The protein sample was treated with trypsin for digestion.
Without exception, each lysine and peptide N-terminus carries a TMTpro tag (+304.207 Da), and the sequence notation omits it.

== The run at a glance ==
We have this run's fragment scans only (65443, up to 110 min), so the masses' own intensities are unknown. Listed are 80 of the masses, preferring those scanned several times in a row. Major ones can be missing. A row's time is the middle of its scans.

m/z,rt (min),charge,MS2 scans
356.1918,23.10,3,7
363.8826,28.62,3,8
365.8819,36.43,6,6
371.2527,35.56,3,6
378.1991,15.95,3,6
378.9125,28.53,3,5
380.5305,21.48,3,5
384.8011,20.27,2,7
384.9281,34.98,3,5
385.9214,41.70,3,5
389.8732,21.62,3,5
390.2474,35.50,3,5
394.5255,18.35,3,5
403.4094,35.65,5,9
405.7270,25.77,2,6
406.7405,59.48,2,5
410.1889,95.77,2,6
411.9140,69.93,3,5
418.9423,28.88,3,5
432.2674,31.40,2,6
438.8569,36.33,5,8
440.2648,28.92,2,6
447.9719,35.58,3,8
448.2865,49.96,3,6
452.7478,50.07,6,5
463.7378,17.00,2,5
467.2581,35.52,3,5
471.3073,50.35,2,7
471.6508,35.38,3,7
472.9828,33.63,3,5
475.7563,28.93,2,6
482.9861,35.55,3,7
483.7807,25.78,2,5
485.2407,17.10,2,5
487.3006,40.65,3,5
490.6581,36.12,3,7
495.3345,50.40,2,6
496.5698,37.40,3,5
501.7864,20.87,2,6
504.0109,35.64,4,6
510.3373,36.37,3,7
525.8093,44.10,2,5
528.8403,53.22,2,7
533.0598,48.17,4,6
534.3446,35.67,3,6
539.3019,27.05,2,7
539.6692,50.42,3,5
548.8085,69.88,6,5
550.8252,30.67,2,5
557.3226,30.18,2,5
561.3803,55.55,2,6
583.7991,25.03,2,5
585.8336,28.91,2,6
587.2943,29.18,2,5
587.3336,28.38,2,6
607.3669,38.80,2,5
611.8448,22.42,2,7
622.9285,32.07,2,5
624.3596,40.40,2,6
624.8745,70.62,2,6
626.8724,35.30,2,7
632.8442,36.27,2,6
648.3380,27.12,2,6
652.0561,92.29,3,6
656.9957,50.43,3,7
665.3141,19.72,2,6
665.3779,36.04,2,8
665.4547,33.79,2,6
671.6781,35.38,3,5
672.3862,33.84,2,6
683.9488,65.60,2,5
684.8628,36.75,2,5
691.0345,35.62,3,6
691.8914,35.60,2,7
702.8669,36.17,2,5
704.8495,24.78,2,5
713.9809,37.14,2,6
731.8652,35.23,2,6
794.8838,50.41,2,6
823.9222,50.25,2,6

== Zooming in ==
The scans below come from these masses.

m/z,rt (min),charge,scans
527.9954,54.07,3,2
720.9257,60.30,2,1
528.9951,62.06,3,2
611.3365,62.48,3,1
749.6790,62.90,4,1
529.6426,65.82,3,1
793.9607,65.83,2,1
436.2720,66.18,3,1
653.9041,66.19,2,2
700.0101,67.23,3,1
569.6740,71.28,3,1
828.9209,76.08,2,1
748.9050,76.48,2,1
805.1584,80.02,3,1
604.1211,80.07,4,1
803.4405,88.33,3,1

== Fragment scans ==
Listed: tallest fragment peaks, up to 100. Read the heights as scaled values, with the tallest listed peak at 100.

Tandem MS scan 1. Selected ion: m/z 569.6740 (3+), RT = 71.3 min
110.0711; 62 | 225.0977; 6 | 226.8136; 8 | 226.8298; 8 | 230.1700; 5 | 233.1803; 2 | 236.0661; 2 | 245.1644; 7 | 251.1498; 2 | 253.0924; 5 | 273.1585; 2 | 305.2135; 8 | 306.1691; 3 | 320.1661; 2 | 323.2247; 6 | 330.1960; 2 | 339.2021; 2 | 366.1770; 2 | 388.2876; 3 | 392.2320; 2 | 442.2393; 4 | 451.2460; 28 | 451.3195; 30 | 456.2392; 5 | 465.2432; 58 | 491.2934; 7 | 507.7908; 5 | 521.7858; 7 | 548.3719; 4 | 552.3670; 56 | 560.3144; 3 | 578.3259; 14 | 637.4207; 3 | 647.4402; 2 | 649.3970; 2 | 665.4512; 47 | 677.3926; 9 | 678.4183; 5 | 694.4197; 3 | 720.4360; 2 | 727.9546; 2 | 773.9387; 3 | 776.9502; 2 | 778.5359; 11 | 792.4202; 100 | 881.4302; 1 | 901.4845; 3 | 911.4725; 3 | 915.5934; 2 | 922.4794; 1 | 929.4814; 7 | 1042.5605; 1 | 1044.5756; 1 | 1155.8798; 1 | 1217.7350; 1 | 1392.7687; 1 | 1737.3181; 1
Ion assignments: {"451.3195": "y_1", "552.3670": "y_2", "665.4512": "y_3", "778.5359": "y_4", "915.5934": "y_5", "491.2934": "b_1", "578.3259": "b_2", "677.3926": "b_3", "792.4202": "b_4", "929.4814": "b_5", "465.2432": "b_5 2+", "1042.5605": "b_6", "521.7858": "b_6 2+", "647.4402": "y_3-H2O", "560.3144": "b_2-H2O", "911.4725": "b_5-H2O", "456.2392": "b_5-H2O 2+", "649.3970": "a_3", "901.4845": "a_5", "225.0977": "int(DH-CO)", "251.1498": "int(HL)", "253.0924": "int(DH)", "366.1770": "int(DHL)", "110.0711": "imm. H", "305.2135": "tag ion"}
Best match: WSVDHLITK
Probability correct: 0.99

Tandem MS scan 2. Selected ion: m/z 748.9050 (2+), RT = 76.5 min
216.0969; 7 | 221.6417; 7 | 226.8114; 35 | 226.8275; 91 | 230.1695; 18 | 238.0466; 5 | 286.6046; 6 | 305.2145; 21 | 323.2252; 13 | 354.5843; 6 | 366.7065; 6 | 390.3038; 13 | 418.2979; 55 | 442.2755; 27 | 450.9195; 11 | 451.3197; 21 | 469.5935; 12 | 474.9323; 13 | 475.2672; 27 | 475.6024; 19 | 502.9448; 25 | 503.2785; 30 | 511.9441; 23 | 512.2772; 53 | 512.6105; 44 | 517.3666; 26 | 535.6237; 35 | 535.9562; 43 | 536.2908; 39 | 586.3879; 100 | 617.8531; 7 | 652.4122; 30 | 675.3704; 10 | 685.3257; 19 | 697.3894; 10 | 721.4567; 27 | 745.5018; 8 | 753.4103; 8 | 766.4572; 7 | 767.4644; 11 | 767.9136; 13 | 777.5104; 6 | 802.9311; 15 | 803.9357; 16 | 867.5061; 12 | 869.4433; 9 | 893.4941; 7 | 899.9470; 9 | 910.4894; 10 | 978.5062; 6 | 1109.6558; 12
Ion assignments: none made
Best match: no confident match

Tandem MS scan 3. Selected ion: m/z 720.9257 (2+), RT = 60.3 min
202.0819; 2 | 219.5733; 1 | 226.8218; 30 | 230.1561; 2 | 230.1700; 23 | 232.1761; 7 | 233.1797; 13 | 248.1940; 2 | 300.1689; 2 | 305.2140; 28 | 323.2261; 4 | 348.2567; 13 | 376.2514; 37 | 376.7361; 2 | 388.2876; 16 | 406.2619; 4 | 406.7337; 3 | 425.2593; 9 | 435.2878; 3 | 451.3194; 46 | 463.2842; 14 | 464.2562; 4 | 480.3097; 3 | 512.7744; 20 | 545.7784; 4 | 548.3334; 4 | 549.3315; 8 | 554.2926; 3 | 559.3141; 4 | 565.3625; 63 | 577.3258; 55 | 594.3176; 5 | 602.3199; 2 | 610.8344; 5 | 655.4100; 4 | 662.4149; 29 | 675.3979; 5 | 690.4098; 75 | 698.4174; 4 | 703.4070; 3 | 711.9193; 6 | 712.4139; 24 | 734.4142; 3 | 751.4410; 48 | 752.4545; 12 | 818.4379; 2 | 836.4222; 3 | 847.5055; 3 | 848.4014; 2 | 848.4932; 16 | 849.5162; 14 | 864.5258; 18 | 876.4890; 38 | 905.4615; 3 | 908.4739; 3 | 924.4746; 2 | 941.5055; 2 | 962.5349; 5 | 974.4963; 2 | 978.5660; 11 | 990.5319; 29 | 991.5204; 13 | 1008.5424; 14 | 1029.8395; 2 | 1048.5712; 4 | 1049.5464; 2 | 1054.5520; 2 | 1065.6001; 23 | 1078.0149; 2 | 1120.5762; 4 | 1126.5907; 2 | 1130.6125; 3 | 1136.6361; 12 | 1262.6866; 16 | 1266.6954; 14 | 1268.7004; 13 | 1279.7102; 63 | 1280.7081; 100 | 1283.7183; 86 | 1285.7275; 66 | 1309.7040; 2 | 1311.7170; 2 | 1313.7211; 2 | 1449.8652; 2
Ion assignments: {"451.3194": "y_1", "565.3625": "y_2", "751.4410": "y_3", "864.5258": "y_4", "978.5660": "y_5", "1065.6001": "y_6", "376.2514": "b_1", "463.2842": "b_2", "577.3258": "b_3", "690.4098": "b_4", "876.4890": "b_5", "990.5319": "b_6", "548.3334": "y_2-NH3", "734.4142": "y_3-NH3", "847.5055": "y_4-NH3", "1048.5712": "y_6-NH3", "559.3141": "b_3-H2O", "348.2567": "a_1", "435.2878": "a_2", "549.3315": "a_3", "662.4149": "a_4", "848.4932": "a_5", "962.5349": "a_6", "711.9193": "parent-H2O 2+", "712.4139": "parent-NH3 2+", "202.0819": "int(SN)", "300.1689": "int(LW)", "305.2140": "tag ion"}
Best match: ASNLWNK
Probability correct: 0.99

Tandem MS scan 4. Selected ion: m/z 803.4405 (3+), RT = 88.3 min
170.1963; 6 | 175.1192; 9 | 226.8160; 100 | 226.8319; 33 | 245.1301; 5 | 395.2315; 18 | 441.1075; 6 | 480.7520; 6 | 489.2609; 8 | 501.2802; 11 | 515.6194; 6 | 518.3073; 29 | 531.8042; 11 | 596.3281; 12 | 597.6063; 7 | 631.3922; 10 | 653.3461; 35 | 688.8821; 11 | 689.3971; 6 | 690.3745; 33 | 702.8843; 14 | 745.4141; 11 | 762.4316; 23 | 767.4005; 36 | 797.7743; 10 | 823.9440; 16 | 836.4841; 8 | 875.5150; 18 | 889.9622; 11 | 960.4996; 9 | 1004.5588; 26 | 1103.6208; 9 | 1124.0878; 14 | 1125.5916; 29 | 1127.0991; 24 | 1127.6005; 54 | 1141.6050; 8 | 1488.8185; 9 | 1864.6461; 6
Ion assignments: {"175.1192": "y_1", "518.3073": "y_4", "631.3922": "y_5", "762.4316": "y_6", "875.5150": "y_7", "1004.5588": "y_8", "1103.6208": "y_9", "1488.8185": "y_13", "395.2315": "b_4 2+", "489.2609": "b_6 2+", "596.3281": "b_8 2+", "653.3461": "b_9 2+", "702.8843": "b_10 2+", "767.4005": "b_11 2+", "823.9440": "b_12 2+", "501.2802": "y_4-NH3", "745.4141": "y_6-NH3", "960.4996": "b_6-NH3", "480.7520": "b_6-NH3 2+", "797.7743": "parent-NH3 3+", "245.1301": "int(IM)"}
Best match: VRNDMGLTNVEIMIPFVR
Probability correct: 0.99

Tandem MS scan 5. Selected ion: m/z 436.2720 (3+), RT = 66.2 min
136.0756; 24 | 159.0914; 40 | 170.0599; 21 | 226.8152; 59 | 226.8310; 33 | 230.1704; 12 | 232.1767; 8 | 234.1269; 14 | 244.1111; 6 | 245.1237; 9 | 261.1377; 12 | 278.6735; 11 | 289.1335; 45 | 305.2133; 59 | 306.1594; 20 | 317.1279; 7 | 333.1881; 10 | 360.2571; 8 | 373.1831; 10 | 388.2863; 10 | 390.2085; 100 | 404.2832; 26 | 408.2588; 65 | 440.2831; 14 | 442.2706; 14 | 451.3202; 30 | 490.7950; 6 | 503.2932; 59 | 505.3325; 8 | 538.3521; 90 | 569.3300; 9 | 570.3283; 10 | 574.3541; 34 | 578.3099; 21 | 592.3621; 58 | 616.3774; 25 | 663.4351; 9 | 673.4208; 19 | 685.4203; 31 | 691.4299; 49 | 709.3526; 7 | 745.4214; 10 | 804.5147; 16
Ion assignments: {"333.1881": "y_3", "390.2085": "y_4", "503.2932": "y_5", "616.3774": "y_6", "404.2832": "b_1", "505.3325": "b_2", "592.3621": "b_3", "691.4299": "b_4", "804.5147": "b_5", "245.1237": "y_2-NH3", "373.1831": "y_4-NH3", "574.3541": "b_3-H2O", "673.4208": "b_4-H2O", "663.4351": "a_4", "305.2133": "tag ion"}
Best match: VTSVLIGASR
Probability correct: 0.99

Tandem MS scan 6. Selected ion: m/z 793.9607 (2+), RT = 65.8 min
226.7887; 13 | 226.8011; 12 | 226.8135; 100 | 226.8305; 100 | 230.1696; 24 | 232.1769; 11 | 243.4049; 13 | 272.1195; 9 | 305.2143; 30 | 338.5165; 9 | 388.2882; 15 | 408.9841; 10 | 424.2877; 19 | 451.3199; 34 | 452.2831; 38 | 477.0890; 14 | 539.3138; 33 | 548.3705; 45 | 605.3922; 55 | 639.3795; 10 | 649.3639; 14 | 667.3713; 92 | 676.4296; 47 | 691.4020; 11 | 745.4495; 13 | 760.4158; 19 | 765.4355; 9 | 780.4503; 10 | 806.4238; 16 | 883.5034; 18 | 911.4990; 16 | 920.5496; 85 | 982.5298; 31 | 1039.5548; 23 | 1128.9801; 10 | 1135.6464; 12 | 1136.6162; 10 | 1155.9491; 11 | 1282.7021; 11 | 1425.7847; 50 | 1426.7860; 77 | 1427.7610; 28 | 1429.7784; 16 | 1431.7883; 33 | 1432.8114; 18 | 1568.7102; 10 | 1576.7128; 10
Ion assignments: {"451.3199": "y_1", "548.3705": "y_2", "605.3922": "y_3", "676.4296": "y_4", "920.5496": "y_6", "1135.6464": "y_8", "452.2831": "b_1", "539.3138": "b_2", "667.3713": "b_3", "911.4990": "b_5", "982.5298": "b_6", "1039.5548": "b_7", "1136.6162": "b_8", "649.3639": "b_3-H2O", "424.2877": "a_1", "639.3795": "a_3", "883.5034": "a_5", "305.2143": "tag ion"}
Best match: FSQPFAGPK
Probability correct: 0.99

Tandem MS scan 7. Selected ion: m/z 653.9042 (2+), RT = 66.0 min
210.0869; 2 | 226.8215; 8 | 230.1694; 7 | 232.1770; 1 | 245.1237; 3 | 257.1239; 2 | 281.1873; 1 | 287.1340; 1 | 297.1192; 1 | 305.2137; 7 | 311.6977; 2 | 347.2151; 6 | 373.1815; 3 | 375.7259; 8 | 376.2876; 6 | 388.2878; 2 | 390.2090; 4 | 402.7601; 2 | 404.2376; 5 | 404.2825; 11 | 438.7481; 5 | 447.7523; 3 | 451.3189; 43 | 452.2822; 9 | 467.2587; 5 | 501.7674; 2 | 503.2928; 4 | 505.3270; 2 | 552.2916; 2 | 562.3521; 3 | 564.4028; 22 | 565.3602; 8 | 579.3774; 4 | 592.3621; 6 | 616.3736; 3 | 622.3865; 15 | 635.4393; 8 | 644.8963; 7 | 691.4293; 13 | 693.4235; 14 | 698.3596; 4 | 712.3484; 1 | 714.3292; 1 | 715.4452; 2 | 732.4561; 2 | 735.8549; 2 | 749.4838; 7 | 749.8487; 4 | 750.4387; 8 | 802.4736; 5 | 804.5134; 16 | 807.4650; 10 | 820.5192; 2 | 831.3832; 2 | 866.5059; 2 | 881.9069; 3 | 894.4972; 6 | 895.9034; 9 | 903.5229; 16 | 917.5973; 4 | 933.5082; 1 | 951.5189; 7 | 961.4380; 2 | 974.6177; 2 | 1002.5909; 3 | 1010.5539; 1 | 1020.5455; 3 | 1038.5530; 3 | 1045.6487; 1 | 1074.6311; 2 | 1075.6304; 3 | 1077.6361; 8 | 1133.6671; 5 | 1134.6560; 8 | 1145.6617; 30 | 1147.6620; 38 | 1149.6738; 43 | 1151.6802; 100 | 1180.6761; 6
The same neutral mass as scan 5, in a different charge state and at about the same time. The peaks in common include that scan's b_1, b_2, b_3, b_4, b_5, y_4, y_5 and y_6.
Ion assignments: {"390.2090": "y_4", "503.2928": "y_5", "616.3736": "y_6", "715.4452": "y_7", "802.4736": "y_8", "903.5229": "y_9", "404.2825": "b_1", "505.3270": "b_2", "592.3621": "b_3", "691.4293": "b_4", "804.5134": "b_5", "917.5973": "b_6", "974.6177": "b_7", "1045.6487": "b_8", "245.1237": "y_2-NH3", "373.1815": "y_4-NH3", "376.2876": "a_1", "644.8963": "parent-H2O 2+", "305.2137": "tag ion"}
Best match: VTSVLIGASR
Probability correct: 0.99
Looks chimeric with: FLGAGGSGSTANAIK (3+), giving y_1 451.3189, y_2 564.4028, b_3 622.3865, y_3 635.4393, b_4 693.4235, y_4 749.4838, b_6 807.4650, y_5 820.5192, b_7 894.4972, b_8 951.5189, b_9 1038.5530

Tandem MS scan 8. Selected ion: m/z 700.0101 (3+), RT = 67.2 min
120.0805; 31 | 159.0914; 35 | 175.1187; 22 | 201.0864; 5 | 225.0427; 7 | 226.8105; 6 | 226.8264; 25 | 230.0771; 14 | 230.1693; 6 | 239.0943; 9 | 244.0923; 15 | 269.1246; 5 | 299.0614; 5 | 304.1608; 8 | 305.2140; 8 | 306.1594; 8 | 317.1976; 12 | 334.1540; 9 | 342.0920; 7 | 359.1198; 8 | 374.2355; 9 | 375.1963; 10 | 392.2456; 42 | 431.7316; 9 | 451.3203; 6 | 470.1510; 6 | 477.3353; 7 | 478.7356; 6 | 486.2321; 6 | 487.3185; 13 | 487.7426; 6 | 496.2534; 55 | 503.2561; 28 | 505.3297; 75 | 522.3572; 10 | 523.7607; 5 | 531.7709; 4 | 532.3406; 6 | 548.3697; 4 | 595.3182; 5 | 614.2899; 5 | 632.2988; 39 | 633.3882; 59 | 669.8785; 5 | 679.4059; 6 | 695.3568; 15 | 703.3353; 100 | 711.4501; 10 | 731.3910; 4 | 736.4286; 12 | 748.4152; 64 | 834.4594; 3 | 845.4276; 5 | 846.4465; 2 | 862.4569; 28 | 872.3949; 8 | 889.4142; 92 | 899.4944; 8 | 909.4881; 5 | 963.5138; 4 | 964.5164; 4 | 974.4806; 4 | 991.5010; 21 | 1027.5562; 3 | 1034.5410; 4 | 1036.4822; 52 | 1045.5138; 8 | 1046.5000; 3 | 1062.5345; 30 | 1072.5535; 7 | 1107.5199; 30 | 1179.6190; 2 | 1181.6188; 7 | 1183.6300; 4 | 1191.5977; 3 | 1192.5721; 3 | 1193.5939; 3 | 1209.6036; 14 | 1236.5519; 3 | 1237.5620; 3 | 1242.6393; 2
Ion assignments: {"175.1187": "y_1", "304.1608": "y_2", "375.1963": "y_3", "503.2561": "y_4", "632.2988": "y_5", "703.3353": "y_6", "889.4142": "y_7", "1036.4822": "y_8", "1107.5199": "y_9", "1236.5519": "y_10", "392.2456": "b_1", "505.3297": "b_2", "633.3882": "b_3", "748.4152": "b_4", "862.4569": "b_5", "991.5010": "b_6", "1062.5345": "b_7", "1209.6036": "b_8", "486.2321": "y_4-NH3", "614.2899": "y_5-H2O", "872.3949": "y_7-NH3", "487.3185": "b_2-H2O", "731.3910": "b_4-NH3", "845.4276": "b_5-NH3", "974.4806": "b_6-NH3", "1045.5138": "b_7-NH3", "1191.5977": "b_8-H2O", "1192.5721": "b_8-NH3", "477.3353": "a_2", "834.4594": "a_5", "1034.5410": "a_7", "201.0864": "int(EA)", "230.0771": "int(DN)", "244.0923": "int(QD)", "306.1594": "int(FW-CO)", "334.1540": "int(FW)", "359.1198": "int(DNE)", "120.0805": "imm. F", "159.0914": "imm. W", "305.2140": "tag ion", "1237.5620": "y_10 M+1"}
Best match: SIQDNEAFWAEQAER
Probability correct: 0.99

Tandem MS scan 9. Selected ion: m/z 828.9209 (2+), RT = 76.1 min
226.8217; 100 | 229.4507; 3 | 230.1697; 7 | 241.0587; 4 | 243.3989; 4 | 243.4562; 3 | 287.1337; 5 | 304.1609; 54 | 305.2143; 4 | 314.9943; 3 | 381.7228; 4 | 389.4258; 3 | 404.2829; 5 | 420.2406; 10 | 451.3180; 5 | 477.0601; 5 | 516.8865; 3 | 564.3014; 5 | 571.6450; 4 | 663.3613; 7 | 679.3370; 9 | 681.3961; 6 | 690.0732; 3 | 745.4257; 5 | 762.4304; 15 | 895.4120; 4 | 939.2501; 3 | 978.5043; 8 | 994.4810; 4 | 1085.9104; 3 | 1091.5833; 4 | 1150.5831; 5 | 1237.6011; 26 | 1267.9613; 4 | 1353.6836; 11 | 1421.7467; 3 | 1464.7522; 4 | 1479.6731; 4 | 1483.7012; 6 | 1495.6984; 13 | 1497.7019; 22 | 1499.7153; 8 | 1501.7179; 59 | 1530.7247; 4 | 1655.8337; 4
Ion assignments: {"304.1609": "y_2", "679.3370": "y_5", "895.4120": "y_7", "994.4810": "y_8", "1237.6011": "y_11", "420.2406": "b_1", "663.3613": "b_4", "762.4304": "b_5", "978.5043": "b_7", "1091.5833": "b_8", "1353.6836": "b_10", "287.1337": "y_2-NH3", "305.2143": "tag ion"}
Best match: DSGVVSELFDER
Probability correct: 0.99

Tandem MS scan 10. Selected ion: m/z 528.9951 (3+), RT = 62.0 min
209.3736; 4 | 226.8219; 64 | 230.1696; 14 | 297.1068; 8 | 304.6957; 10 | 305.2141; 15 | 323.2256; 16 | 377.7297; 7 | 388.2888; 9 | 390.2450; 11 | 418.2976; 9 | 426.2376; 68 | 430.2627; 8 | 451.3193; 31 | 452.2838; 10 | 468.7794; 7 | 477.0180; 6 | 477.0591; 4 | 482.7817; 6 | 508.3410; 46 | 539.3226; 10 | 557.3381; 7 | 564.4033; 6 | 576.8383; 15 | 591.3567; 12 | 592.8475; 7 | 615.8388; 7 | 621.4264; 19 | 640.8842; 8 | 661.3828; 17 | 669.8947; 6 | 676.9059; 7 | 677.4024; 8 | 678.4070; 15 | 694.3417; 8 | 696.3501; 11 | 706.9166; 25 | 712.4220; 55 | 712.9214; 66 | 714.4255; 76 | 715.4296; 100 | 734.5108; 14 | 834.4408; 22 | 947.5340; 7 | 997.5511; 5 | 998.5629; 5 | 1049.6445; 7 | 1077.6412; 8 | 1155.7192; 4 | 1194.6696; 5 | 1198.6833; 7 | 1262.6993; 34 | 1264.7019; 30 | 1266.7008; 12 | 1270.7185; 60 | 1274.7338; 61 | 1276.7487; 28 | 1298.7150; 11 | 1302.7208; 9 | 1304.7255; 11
Ion assignments: {"451.3193": "y_1", "508.3410": "y_2", "621.4264": "y_3", "734.5108": "y_4", "452.2838": "b_1", "304.6957": "b_2 2+", "426.2376": "b_4 2+", "482.7817": "b_5 2+", "1077.6412": "b_6", "539.3226": "b_6 2+", "591.3567": "b_2-NH3", "834.4408": "b_4-NH3", "947.5340": "b_5-NH3", "1049.6445": "a_6", "305.2141": "tag ion"}
Best match: FRQN(+0.98)LLGK
Probability correct: 0.70
Other candidates: FRQ(+0.98)NLLGK (prob. 0.30)
Same sequence; the site is what is uncertain.

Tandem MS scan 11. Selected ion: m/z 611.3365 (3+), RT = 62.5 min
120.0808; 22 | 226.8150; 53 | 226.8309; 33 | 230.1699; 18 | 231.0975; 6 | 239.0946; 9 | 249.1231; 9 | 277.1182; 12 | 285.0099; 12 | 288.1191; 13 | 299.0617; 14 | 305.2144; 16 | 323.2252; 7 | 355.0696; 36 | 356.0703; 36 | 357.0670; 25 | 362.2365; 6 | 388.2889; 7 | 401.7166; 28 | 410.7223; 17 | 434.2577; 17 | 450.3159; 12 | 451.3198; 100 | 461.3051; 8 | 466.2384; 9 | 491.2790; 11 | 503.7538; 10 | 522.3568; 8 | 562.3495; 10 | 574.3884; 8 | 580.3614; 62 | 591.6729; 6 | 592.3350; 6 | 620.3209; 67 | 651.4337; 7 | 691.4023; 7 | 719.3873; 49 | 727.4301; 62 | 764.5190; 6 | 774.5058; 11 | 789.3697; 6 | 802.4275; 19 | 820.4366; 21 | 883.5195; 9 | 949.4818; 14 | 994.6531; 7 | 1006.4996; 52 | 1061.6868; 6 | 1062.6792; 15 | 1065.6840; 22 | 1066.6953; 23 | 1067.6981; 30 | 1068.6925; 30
Ion assignments: {"451.3198": "y_1", "580.3614": "y_2", "727.4301": "y_3", "883.5195": "y_5", "434.2577": "b_1", "491.2790": "b_2", "620.3209": "b_3", "719.3873": "b_4", "820.4366": "b_5", "949.4818": "b_6", "1006.4996": "b_7", "562.3495": "y_2-H2O", "802.4275": "b_5-H2O", "231.0975": "int(TE)", "249.1231": "int(FE-CO)", "277.1182": "int(FE)", "288.1191": "int(TEG)", "120.0808": "imm. F", "305.2144": "tag ion"}
Best match: EGEVTEGVFEK
Probability correct: 0.99

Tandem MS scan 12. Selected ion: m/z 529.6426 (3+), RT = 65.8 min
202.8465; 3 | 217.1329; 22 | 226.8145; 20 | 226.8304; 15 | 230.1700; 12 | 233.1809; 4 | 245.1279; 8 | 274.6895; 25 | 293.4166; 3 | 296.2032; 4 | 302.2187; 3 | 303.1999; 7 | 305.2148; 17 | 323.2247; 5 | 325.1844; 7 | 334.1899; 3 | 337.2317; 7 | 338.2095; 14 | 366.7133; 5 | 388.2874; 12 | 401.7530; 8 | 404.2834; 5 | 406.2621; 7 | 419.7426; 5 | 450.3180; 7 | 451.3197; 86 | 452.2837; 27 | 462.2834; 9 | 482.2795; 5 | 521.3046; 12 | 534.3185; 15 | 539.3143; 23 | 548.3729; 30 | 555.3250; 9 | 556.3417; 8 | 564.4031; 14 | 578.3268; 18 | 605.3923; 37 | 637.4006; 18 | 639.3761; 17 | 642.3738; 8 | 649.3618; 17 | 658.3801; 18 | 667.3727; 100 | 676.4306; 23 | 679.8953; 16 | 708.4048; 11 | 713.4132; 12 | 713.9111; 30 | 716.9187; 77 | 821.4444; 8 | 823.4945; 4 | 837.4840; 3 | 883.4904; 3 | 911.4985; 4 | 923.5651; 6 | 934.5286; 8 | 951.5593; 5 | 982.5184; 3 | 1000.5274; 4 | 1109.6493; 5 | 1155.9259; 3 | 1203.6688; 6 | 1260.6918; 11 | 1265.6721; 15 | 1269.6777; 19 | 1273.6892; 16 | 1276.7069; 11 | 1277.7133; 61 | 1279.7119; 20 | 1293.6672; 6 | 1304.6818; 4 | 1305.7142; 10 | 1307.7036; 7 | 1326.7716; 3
The same neutral mass as scan 6, in a different charge state and at about the same time. Shared peaks include scan 6's b_1, b_2, b_3, b_5, y_1, y_2, y_3 and y_4.
Ion assignments: {"451.3197": "y_1", "548.3729": "y_2", "274.6895": "y_2 2+", "605.3923": "y_3", "303.1999": "y_3 2+", "676.4306": "y_4", "823.4945": "y_5", "452.2837": "b_1", "539.3143": "b_2", "667.3727": "b_3", "911.4985": "b_5", "521.3046": "b_2-H2O", "649.3618": "b_3-H2O", "639.3761": "a_3", "305.2148": "tag ion"}
Best match: FSQPFAGPK
Probability correct: 0.99

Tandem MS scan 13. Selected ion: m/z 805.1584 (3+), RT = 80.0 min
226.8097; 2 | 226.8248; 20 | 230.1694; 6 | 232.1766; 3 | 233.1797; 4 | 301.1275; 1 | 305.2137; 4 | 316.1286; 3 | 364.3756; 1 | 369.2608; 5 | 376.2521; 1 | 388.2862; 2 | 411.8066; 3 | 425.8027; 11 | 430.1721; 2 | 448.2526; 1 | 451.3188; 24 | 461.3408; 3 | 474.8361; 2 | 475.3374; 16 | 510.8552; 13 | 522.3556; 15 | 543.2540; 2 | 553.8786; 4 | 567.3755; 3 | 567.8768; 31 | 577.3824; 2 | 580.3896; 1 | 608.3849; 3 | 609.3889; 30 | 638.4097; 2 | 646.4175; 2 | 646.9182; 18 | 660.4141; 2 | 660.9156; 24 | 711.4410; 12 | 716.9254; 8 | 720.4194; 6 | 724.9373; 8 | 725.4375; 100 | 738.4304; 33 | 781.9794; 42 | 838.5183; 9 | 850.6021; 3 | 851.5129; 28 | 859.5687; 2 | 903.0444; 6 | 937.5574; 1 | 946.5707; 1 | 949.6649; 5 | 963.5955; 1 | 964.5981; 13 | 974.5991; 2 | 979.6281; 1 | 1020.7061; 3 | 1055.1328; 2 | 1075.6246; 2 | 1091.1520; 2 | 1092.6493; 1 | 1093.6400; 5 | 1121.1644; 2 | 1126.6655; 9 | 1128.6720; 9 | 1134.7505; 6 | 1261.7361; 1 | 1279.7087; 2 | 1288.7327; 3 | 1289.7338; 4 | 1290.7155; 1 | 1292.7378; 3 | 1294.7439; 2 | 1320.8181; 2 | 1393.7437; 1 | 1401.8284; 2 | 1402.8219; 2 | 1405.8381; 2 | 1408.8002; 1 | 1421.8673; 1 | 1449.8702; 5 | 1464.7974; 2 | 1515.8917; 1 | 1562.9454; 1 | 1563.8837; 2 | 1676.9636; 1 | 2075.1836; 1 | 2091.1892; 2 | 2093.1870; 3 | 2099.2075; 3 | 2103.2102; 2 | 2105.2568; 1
Ion assignments: {"451.3188": "y_1", "522.3556": "y_2", "609.3889": "y_3", "738.4304": "y_4", "851.5129": "y_5", "964.5981": "y_6", "1093.6400": "y_7", "1279.7087": "y_8", "1464.7974": "y_10", "1676.9636": "y_12", "369.2608": "b_1 2+", "850.6021": "b_2", "425.8027": "b_2 2+", "949.6649": "b_3", "475.3374": "b_3 2+", "1020.7061": "b_4", "510.8552": "b_4 2+", "1134.7505": "b_5", "567.8768": "b_5 2+", "1320.8181": "b_6", "660.9156": "b_6 2+", "1449.8702": "b_7", "725.4375": "b_7 2+", "1562.9454": "b_8", "781.9794": "b_8 2+", "838.5183": "b_9 2+", "903.0444": "b_10 2+", "720.4194": "y_4-H2O", "1075.6246": "y_7-H2O", "716.9254": "b_7-NH3 2+", "937.5574": "b_11-H2O 2+", "1421.8673": "a_7", "301.1275": "int(NW)", "316.1286": "int(WE)", "430.1721": "int(NWE)", "543.2540": "int(NWEI)", "305.2137": "tag ion"}
Best match: KIVANWEIIESAK
Probability correct: 0.99

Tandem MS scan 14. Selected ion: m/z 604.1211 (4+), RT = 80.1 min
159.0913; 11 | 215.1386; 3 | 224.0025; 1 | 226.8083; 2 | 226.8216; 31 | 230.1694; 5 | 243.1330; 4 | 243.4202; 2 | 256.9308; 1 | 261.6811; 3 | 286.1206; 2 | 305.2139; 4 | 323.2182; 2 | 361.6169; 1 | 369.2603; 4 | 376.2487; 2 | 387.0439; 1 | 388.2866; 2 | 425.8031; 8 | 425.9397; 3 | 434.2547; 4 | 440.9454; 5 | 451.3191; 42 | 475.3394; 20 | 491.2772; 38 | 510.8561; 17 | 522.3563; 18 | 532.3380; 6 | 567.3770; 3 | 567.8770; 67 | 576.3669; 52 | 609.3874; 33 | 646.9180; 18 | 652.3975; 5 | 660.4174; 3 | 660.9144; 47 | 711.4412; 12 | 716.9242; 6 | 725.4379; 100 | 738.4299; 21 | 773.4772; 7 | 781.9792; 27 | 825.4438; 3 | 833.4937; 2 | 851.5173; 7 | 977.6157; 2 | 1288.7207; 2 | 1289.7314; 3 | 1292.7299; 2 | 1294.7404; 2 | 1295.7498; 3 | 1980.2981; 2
The same neutral mass as scan 13, in a different charge state and at about the same time. Shared peaks include that scan's b_6 2+, b_7 2+, b_8 2+, y_1, y_2, y_3, y_4 and y_5.
Ion assignments: {"451.3191": "y_1", "522.3563": "y_2", "261.6811": "y_2 2+", "609.3874": "y_3", "738.4299": "y_4", "851.5173": "y_5", "369.2603": "b_1 2+", "425.8031": "b_2 2+", "475.3394": "b_3 2+", "510.8561": "b_4 2+", "567.8770": "b_5 2+", "660.9144": "b_6 2+", "725.4379": "b_7 2+", "781.9792": "b_8 2+", "652.3975": "b_6-NH3 2+", "716.9242": "b_7-NH3 2+", "215.1386": "int(EI-CO)", "243.1330": "int(EI)", "159.0913": "imm. W", "305.2139": "tag ion"}
Best match: KIVANWEIIESAK
Probability correct: 0.99

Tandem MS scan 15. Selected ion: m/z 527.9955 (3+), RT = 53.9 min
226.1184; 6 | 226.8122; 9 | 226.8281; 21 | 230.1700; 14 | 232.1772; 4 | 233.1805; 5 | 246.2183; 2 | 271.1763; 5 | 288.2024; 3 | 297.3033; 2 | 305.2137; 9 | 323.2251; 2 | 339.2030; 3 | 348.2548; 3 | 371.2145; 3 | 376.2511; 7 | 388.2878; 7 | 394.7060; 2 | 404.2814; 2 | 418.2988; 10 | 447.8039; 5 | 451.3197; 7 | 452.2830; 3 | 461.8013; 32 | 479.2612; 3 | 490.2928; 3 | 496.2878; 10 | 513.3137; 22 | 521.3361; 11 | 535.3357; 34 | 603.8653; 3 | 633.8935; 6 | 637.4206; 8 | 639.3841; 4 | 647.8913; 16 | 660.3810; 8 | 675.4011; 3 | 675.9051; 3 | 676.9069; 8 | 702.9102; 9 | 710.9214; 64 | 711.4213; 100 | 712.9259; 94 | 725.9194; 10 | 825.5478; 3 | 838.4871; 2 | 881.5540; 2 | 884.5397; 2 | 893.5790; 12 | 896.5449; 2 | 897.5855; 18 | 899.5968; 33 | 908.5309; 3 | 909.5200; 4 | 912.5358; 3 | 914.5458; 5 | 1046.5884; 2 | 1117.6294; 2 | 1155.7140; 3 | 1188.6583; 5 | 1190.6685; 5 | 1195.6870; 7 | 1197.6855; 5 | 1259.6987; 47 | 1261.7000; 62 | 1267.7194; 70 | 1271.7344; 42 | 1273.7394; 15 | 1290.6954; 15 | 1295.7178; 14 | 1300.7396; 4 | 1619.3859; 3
Ion assignments: {"288.2024": "y_2", "513.3137": "y_4", "660.3810": "y_5", "603.8653": "y_7 2+", "376.2511": "b_1", "490.2928": "b_2", "461.8013": "b_3 2+", "535.3357": "b_4 2+", "647.8913": "b_6 2+", "271.1763": "y_2-NH3", "496.2878": "y_4-NH3", "639.3841": "b_6-NH3 2+", "348.2548": "a_1", "305.2137": "tag ion"}
Best match: ANKFPQIR
Probability correct: 0.98

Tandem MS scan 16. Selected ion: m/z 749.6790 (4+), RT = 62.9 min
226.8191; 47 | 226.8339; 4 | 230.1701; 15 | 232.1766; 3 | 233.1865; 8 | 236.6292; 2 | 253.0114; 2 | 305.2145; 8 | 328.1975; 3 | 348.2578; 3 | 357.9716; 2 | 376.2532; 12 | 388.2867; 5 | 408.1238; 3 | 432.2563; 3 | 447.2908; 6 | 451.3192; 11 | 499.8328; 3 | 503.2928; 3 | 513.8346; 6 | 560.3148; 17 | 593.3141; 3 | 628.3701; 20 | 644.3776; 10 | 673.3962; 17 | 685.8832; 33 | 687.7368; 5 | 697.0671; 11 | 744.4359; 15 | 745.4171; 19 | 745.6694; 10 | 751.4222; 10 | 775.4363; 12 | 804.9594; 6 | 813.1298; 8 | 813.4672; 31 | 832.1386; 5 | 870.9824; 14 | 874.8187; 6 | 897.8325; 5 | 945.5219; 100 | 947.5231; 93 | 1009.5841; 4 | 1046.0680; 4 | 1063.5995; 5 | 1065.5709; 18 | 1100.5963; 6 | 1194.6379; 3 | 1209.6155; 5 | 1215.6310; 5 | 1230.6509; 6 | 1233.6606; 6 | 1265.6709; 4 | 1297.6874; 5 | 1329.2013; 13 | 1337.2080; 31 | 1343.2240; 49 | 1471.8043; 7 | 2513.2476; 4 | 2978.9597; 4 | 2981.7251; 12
Ion assignments: {"432.2563": "y_4", "503.2928": "y_5", "560.3148": "y_6", "673.3962": "y_7", "744.4359": "y_8", "1065.5709": "y_11", "813.4672": "y_13 2+", "870.9824": "y_14 2+", "376.2532": "b_1", "447.2908": "b_2", "513.8346": "b_4 2+", "628.3701": "b_6 2+", "685.8832": "b_7 2+", "644.3776": "b_9 3+", "1009.5841": "b_10 2+", "697.0671": "b_11 3+", "751.4222": "b_12 3+", "328.1975": "y_3-NH3", "804.9594": "y_13-NH3 2+", "348.2578": "a_1", "745.4171": "parent-NH3 4+", "305.2145": "tag ion", "745.6694": "parent-NH3 4+ M+1"}
Best match: AAFKNDDQKSAYALGASLGR
Probability correct: 0.90

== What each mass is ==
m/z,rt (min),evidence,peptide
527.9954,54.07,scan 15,ANKFPQIR
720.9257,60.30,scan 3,ASNLWNK
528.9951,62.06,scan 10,FRQN(+0.98)LLGK (site uncertain)
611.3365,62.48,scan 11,EGEVTEGVFEK
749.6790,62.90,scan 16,AAFKNDDQKSAYALGASLGR
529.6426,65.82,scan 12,FSQPFAGPK
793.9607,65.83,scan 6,FSQPFAGPK
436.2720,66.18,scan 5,VTSVLIGASR
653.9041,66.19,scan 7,VTSVLIGASR
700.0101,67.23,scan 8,SIQDNEAFWAEQAER
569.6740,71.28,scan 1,WSVDHLITK
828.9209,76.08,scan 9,DSGVVSELFDER
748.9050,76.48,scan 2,unlabelled
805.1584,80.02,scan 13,KIVANWEIIESAK
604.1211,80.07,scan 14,KIVANWEIIESAK
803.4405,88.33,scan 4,VRNDMGLTNVEIMIPFVR